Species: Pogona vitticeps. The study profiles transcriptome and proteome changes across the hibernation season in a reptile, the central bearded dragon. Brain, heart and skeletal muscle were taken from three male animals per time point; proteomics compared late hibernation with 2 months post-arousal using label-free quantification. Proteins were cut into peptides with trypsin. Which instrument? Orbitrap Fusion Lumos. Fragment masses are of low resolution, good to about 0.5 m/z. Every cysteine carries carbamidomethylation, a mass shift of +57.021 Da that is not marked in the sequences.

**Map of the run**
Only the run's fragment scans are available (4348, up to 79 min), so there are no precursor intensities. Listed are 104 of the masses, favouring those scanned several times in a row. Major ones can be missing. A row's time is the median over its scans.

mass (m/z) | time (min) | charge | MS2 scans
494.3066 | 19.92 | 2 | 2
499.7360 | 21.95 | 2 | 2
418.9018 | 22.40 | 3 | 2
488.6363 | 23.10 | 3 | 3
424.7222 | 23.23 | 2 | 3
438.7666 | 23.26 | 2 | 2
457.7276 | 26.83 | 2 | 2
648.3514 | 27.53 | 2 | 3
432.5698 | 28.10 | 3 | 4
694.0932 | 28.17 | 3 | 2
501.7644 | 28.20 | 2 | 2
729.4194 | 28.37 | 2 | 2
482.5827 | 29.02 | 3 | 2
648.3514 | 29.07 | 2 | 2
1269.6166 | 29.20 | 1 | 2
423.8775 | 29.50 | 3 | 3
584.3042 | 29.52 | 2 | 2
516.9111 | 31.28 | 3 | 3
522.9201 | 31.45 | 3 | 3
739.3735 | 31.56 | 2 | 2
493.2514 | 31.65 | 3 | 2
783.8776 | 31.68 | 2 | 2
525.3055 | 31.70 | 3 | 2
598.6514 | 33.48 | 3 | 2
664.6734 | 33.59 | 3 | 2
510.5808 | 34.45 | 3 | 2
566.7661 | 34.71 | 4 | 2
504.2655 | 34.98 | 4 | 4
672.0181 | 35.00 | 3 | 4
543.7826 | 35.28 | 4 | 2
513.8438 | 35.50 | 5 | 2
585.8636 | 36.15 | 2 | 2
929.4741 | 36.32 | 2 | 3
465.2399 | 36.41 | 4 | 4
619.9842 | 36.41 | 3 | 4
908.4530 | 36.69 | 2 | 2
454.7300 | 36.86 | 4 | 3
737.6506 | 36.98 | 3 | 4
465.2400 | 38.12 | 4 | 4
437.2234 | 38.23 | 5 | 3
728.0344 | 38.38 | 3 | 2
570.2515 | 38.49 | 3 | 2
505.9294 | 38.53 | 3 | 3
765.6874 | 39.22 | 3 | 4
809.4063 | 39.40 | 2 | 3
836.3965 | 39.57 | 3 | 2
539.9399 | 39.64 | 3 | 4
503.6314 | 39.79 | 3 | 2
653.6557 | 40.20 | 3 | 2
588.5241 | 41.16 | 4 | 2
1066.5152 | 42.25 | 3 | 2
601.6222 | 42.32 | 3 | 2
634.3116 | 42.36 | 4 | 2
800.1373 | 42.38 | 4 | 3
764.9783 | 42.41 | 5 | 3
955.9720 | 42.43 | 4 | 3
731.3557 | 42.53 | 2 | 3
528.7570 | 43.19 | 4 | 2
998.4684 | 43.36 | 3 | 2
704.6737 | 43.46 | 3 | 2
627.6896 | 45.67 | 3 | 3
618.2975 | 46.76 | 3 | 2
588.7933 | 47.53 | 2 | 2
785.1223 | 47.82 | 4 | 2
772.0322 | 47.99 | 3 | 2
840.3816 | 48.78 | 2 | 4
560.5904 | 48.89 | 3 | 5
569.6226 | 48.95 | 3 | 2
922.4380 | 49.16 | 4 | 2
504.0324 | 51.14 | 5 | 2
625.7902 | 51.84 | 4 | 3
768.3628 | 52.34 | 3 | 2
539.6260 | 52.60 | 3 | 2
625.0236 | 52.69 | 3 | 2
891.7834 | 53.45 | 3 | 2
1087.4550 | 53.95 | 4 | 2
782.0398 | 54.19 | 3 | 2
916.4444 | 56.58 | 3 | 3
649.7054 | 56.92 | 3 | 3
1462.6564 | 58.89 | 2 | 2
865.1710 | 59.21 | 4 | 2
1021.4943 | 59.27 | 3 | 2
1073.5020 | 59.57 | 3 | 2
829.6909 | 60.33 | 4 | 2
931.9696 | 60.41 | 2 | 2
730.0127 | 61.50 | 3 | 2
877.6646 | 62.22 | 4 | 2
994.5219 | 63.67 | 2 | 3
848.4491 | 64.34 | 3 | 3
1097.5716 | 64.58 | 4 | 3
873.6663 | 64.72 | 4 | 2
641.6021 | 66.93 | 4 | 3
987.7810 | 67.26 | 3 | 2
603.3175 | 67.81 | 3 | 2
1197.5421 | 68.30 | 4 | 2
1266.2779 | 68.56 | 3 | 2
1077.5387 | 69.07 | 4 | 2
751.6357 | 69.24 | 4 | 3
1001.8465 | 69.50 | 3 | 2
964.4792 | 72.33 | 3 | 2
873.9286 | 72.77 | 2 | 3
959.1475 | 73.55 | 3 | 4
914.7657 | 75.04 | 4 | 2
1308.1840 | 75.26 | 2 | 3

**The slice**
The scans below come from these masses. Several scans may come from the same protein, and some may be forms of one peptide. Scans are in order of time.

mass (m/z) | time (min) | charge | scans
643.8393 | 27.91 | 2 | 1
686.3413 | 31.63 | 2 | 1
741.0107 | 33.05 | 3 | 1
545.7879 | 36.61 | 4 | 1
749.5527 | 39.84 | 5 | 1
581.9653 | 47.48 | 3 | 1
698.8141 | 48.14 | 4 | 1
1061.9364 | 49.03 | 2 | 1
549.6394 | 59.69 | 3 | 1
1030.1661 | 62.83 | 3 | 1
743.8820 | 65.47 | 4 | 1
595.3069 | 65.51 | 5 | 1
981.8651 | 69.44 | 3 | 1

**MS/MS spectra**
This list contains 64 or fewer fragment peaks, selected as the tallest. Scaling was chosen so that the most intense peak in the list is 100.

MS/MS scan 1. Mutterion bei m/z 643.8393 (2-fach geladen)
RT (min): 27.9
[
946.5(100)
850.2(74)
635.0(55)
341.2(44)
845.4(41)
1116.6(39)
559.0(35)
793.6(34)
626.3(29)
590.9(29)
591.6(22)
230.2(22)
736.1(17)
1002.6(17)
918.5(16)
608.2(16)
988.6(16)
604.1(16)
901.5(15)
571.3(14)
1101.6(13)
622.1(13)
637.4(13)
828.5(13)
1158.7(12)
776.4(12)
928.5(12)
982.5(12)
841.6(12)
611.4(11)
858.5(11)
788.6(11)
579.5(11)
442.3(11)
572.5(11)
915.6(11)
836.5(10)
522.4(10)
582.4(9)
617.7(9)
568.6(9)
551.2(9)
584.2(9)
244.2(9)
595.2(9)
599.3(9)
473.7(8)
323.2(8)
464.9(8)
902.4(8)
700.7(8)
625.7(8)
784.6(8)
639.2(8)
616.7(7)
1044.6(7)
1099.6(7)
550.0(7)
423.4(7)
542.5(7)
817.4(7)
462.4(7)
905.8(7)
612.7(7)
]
Likeliest peptide: AVNSSTRETPPK (99%)
From: Heterochromatin protein 1-binding protein 3 (HP1BP3, A0ABM5EK29)
What each peak is: b9 (946.5) | precursor-H2O(2+) (635.0) | y3 (341.2) | b8 (845.4) | y10 (1116.6) | y10(2+) (559.0) | y9 (1002.6) | a9 (918.5) | y5 (571.3) | y7 (828.5) | b9-H2O (928.5) | y4 (442.3) | y8 (915.6) | y2 (244.2) | y3-H2O (323.2) | y10-NH3 (1099.6) | y10-H2O(2+) (550.0) | b8(2+) (423.4) | a8 (817.4)

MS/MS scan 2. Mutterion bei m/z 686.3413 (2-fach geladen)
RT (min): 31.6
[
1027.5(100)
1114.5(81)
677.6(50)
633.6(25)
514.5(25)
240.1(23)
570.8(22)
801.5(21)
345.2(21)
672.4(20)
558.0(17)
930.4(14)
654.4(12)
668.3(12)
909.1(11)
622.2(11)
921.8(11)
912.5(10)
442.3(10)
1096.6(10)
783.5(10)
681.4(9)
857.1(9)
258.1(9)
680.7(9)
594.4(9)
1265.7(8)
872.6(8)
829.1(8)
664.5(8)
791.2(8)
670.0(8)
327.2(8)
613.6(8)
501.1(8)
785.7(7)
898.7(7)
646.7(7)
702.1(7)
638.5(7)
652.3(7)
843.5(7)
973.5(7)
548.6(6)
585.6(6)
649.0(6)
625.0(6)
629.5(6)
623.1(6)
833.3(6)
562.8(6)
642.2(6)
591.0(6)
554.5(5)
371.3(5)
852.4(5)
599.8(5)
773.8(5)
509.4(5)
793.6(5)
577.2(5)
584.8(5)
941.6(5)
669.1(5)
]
Likeliest peptide: EKSPEETEAPVR (99%)
From: Tensin-1 isoform X6 (TNS1, A0A6J0UJ36)
What each peak is: y9 (1027.5) | y10 (1114.5) | precursor-H2O(2+) (677.6) | y9(2+) (514.5) | b2-H2O (240.1) | y7 (801.5) | b3 (345.2) | y6 (672.4) | y10(2+) (558.0) | y8 or b8 (930.4) | y6-H2O (654.4) | y11(2+) (622.2) | y8-H2O or b8-H2O (912.5) | y4 or b4 (442.3) | y10-H2O (1096.6) | y7-H2O or b7-H2O (783.5) | b2 (258.1) | b3-H2O (327.2) | a9 (973.5) | y3 (371.3)

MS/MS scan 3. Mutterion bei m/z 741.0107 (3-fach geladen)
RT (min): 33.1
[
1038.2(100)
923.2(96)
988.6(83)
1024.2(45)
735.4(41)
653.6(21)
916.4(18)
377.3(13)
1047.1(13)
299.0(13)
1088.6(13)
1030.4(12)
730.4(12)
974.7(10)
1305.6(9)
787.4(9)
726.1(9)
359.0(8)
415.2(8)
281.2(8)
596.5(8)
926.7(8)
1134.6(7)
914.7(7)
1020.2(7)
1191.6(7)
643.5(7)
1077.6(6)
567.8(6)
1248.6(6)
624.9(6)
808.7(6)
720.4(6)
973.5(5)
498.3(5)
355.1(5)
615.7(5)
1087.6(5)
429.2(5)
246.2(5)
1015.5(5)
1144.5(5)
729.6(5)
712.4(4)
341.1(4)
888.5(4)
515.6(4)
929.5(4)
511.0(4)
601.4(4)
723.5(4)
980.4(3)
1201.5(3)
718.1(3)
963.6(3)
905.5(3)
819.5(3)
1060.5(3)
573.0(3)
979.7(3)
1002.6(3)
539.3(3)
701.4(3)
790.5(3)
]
Likeliest peptide: no confident match

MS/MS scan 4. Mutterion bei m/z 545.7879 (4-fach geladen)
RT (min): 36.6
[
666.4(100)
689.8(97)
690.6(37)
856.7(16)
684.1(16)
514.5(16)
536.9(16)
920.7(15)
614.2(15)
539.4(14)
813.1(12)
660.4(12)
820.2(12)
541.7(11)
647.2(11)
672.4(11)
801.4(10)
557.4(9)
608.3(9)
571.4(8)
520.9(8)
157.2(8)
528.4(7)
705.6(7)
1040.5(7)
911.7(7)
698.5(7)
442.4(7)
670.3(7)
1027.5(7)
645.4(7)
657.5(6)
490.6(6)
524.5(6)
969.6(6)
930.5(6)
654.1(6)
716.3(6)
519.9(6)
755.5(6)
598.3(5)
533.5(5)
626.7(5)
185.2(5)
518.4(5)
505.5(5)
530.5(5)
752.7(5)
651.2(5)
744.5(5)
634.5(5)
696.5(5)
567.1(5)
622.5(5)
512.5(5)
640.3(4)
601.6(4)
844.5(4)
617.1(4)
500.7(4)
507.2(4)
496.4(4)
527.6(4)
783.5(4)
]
Relative to scan 2, this peptide measures about 808.45 Da heavier. The peaks in common include scan 2's y6, y7, y9 and y9(2+).
Likeliest peptide: IAGVQSPREKSPEETEAPVR (99%)
From: Tensin-1 isoform X6 (TNS1, A0A6J0UJ36)
What each peak is: y18(3+) (666.4) | y19(3+) (689.8) | y15(2+) (856.7) | y9(2+) (514.5) | y16(2+) (920.7) | y16(3+) (614.2) | y14(2+) (813.1) | precursor-H2O(4+) (541.7) | y17(3+) (647.2) | y6 (672.4) | y7 (801.4) | y4 (442.4) | y9 (1027.5) | y8 (930.5) | b2 (185.2)

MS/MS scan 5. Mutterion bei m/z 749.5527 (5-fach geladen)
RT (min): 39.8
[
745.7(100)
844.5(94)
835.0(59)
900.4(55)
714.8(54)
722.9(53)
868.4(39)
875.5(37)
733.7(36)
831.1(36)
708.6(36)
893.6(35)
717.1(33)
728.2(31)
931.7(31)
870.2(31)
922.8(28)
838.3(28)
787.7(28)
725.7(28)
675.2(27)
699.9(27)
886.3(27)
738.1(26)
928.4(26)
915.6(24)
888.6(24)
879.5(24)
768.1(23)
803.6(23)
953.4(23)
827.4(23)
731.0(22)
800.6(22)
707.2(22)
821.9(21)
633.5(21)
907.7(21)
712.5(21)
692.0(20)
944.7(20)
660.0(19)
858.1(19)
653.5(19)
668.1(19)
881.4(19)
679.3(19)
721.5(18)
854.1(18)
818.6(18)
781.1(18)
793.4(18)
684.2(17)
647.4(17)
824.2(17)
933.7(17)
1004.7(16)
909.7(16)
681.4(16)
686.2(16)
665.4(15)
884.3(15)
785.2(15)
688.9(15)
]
Likeliest peptide: SRGITINASHVEYSTANRHYSHTDCPGHADYVK (90%)
From: Elongation factor Tu (TUFM, A0ABM5GSM8)
What each peak is: b16(2+) (844.5) | b9 or b24(3+) (900.4) | y22(3+) (870.2)

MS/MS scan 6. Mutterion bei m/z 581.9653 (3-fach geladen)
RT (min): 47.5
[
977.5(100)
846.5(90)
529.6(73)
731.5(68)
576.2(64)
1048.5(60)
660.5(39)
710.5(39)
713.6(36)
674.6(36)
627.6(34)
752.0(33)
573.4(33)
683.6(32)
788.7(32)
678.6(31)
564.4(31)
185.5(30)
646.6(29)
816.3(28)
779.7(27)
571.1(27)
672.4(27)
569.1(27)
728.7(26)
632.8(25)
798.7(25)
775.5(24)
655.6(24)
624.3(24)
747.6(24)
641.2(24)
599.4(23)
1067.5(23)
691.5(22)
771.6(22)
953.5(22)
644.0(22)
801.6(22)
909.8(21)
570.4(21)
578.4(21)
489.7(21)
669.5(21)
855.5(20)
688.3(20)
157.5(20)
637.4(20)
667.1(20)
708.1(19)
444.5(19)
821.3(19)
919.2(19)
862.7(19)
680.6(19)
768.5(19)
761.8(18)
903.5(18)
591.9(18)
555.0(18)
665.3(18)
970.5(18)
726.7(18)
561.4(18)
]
Likeliest peptide: QLERAEAGDNMGALIR (99%)
From: Elongation factor Tu (TUFM, A0ABM5GSM8)
What each peak is: y5 (529.6) | precursor-H2O(3+) (576.2) | y6 (660.5) | y14(2+) (752.0) | b13(2+) (672.4) | b11-H2O(2+) (599.4) | b8 (855.5) | b9 (970.5)

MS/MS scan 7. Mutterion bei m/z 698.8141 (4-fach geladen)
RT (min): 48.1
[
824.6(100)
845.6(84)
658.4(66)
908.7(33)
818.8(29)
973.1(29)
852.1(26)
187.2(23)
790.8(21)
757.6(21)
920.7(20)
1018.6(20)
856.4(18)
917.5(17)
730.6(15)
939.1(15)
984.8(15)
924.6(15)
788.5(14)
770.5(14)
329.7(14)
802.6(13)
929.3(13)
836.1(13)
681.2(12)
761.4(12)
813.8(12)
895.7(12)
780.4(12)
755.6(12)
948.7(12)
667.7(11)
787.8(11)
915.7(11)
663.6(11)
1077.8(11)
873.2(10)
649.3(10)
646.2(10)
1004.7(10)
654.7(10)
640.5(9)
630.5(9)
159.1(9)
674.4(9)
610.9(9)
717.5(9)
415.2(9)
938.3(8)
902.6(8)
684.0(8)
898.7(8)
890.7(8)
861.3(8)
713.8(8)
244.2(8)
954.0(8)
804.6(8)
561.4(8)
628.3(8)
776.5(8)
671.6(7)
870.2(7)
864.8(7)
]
Likeliest peptide: SAWRHYQTTQEADDWCVPSTEPK (99%)
From: Protein-serine/threonine kinase (PDK2, A0A6J0TU42)
What each peak is: b14(2+) (845.6) | y6 (658.4) | y3(2+) (187.2) | y7 (757.6) | b16(2+) (1018.6) | y8 (917.5) | b12(2+) (730.6) | b7 or b15-H2O(2+) (929.3) | y11(2+) (667.7) | b13(2+) (787.8) | b10(2+) (630.5) | b15(2+) (938.3) | y22(3+) (902.6) | y2 (244.2) | y5 (561.4)

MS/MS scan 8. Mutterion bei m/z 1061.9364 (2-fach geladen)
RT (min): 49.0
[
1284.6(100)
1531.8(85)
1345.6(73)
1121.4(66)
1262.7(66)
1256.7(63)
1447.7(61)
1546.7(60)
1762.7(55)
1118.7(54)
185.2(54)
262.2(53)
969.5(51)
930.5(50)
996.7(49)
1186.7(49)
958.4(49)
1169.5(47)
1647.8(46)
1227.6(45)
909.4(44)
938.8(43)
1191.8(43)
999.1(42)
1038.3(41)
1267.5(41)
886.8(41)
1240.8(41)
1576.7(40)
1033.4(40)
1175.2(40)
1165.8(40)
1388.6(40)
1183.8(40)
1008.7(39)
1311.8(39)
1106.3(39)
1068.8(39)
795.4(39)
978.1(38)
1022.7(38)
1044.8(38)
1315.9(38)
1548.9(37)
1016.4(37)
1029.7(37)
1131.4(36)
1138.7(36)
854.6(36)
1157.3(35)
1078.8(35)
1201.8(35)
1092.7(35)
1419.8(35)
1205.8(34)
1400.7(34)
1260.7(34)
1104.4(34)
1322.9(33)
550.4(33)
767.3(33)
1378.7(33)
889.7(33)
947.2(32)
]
Likeliest peptide: NVDGNSAHYYYYEEGVDQ (90%)
From: Calponin (CNN2, A0ABM5EL86)
What each peak is: b11 (1284.6) | b10 (1121.4) | b12 (1447.7) | b15 (1762.7) | y2 (262.2) | b9 (958.4) | b13 (1576.7) | b8 (795.4)

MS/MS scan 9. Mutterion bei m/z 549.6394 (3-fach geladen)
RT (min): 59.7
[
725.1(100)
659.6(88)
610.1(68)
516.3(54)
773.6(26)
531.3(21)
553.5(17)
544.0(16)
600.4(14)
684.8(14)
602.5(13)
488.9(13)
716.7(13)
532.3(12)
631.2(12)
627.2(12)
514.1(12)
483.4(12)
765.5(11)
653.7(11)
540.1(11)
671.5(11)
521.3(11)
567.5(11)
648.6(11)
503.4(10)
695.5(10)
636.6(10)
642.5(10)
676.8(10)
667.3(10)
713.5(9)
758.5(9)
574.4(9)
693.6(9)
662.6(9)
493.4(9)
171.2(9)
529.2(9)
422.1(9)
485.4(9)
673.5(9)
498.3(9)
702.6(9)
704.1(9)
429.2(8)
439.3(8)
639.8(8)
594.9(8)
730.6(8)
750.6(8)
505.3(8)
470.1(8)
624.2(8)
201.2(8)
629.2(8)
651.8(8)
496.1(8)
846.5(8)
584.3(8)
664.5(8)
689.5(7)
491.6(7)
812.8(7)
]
Likeliest peptide: TPMVLEVGQRFTLR (99%)
From: Elongation factor Tu (TUFM, A0ABM5GSM8)
What each peak is: y12(2+) (725.1) | y11(2+) (659.6) | y10(2+) (610.1) | y13(3+) (516.3) | y13(2+) (773.6) | y9(2+) (553.5) | precursor-H2O(3+) (544.0) | y8(2+) (488.9) | b6 or b12-H2O(2+) (671.5) | b4 (429.2) | y7(2+) (439.3)

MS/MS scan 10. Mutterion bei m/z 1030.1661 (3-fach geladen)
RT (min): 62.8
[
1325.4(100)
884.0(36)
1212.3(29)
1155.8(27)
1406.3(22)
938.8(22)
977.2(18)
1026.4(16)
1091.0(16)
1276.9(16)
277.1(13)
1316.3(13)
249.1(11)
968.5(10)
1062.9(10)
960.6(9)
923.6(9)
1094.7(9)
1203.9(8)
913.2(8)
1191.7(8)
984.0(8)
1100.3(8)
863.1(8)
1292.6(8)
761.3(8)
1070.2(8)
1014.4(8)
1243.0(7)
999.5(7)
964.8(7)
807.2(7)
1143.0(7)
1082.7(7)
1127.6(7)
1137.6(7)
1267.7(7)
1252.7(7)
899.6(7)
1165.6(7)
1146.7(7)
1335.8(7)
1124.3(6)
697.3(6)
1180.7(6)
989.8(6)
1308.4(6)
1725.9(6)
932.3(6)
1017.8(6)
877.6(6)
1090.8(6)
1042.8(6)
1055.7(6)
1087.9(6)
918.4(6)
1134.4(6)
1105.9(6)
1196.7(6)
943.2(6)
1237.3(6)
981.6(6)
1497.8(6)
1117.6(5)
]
Likeliest peptide: IYYPELEEVQVLDETERGSGGFGSTGQK (99%)
From: Deoxyuridine 5'-triphosphate nucleotidohydrolase (DUT, A0A6J0TB89)
What each peak is: y25(2+) (1325.4) | y25(3+) (884.0) | y23(2+) (1212.3) | y22(2+) (1155.8) | y19(2+) (977.2) | y20(2+) (1026.4) | y21(2+) (1091.0) | y24(2+) (1276.9) | b2 (277.1) | y25-H2O(2+) (1316.3) | a2 (249.1) | y18(2+) (913.2) | b6-H2O (761.3) | y16(2+) (807.2) | y17 (1725.9) | y15 (1497.8)

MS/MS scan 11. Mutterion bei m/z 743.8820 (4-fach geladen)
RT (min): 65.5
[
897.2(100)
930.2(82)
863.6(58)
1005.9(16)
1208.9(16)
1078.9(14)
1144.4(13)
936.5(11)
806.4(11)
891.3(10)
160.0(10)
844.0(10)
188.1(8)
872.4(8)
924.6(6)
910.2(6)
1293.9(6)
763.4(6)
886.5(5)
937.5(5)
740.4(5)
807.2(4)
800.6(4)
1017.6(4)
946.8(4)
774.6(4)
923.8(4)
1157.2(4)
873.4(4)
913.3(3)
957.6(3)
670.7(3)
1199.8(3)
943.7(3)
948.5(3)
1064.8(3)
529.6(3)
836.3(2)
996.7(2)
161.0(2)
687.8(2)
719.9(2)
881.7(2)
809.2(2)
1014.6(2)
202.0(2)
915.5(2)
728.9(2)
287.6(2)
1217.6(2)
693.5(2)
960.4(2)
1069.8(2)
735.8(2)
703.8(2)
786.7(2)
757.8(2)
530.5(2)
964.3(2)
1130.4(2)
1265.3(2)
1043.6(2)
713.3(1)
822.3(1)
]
Likeliest peptide: SVVTGIEMFHKQLERAEAGDNMGALIR (99%)
From: Elongation factor Tu (TUFM, A0ABM5GSM8)
What each peak is: y16-H2O(2+) (863.6) | b18-NH3(2+) (1005.9) | y21(2+) (1208.9) | y19(2+) (1078.9) | y20(2+) (1144.4) | y17(2+) or a9 (936.5) | y21(3+) (806.4) | y22(3+) (844.0) | y23(2+) (1293.9) | y10 (1017.6) | y7 (774.6) | b21(2+) (1157.2)

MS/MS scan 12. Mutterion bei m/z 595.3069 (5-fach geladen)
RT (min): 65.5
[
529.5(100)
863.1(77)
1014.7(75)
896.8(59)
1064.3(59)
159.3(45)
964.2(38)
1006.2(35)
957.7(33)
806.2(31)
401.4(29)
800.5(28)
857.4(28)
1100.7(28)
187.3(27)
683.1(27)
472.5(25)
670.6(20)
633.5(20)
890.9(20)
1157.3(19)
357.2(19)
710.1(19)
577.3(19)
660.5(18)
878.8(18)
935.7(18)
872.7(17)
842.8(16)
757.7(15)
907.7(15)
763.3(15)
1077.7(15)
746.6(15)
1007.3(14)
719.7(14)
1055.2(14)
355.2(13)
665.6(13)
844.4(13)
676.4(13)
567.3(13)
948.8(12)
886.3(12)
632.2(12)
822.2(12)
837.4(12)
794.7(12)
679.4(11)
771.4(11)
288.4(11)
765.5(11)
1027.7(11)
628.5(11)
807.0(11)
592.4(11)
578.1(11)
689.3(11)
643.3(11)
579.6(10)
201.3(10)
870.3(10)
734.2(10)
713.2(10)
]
Likeliest peptide: SVVTGIEMFHKQLERAEAGDNMGALIR (99%)
From: Elongation factor Tu (TUFM, A0ABM5GSM8)
What each peak is: y5 (529.5) | y23(3+) (863.1) | y24(3+) (896.8) | a2 (159.3) | y21(3+) (806.2) | y3 (401.4) | b2 (187.3) | y4 (472.5) | b21(2+) (1157.3) | y6 (660.5) | b15(2+) (878.8) | y16(2+) (872.7) | b12(2+) (679.4) | y2 (288.4) | y3(2+) (201.3)

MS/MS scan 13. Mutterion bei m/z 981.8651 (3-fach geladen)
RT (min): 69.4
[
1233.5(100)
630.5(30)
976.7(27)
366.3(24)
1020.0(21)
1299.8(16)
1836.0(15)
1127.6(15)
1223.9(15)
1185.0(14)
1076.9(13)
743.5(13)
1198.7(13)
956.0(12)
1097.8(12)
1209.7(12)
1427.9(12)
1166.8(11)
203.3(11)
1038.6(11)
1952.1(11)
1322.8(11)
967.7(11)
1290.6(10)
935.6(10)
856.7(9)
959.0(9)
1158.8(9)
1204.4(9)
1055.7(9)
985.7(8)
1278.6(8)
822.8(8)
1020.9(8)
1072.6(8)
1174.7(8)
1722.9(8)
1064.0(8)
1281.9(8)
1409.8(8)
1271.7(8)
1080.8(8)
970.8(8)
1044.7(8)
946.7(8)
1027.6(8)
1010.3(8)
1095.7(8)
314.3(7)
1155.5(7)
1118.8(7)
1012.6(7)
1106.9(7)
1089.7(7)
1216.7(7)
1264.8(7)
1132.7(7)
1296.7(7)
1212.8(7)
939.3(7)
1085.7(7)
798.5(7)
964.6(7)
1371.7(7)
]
Likeliest peptide: AMYLPDTLSPADQLKTTLQILPESVAK (99%)
From: Mitochondrial proton/calcium exchanger protein (LETM1, A0A6J0ULH2)
What each peak is: y23(2+) (1233.5) | y6 (630.5) | y18(2+) (976.7) | b3 (366.3) | y19(2+) (1020.0) | y12 (1299.8) | y21(2+) (1127.6) | y22(2+) (1185.0) | y20(2+) (1076.9) | y7 (743.5) | y11 (1198.7) | y10 (1097.8) | y13 (1427.9) | y18 (1952.1) | y9-NH3 or y18-H2O(2+) (967.7) | y8 (856.7) | y23(3+) or b15(2+) (822.8) | b10-NH3 (1072.6) | y12-H2O (1281.9) | y10-NH3 (1080.8) | b19(2+) (1044.7) | b10 (1089.7) | a11 (1132.7) | a9 (964.6) | y25(2+) (1371.7)

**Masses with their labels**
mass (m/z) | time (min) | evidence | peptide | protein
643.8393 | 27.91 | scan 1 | AVNSSTRETPPK | HP1BP3
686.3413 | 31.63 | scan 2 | EKSPEETEAPVR | TNS1
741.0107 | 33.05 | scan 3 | not assigned | -
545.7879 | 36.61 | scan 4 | IAGVQSPREKSPEETEAPVR | TNS1
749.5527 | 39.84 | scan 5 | SRGITINASHVEYSTANRHYSHTDCPGHADYVK | TUFM
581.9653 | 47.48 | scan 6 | QLERAEAGDNMGALIR | TUFM
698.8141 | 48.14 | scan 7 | SAWRHYQTTQEADDWCVPSTEPK | PDK2
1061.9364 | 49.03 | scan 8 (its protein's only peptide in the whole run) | NVDGNSAHYYYYEEGVDQ | CNN2 (rests on one peptide)
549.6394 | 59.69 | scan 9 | TPMVLEVGQRFTLR | TUFM
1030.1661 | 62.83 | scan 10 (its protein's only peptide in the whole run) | IYYPELEEVQVLDETERGSGGFGSTGQK | DUT (rests on one peptide)
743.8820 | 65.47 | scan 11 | SVVTGIEMFHKQLERAEAGDNMGALIR | TUFM
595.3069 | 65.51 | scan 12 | SVVTGIEMFHKQLERAEAGDNMGALIR | TUFM
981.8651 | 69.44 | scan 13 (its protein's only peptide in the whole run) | AMYLPDTLSPADQLKTTLQILPESVAK | LETM1 (rests on one peptide)

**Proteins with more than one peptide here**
- Scans 2 and 4: 2 peptides of Tensin-1 isoform X6 (TNS1, A0A6J0UJ36). These scans cover residues 1068-1087 of its 1872 residues.
- Scans 5, 6, 9, 11 and 12: 4 peptides of Elongation factor Tu (TUFM, A0ABM5GSM8). These scans cover residues 111-143, 309-335 and 420-433 of its 458 residues.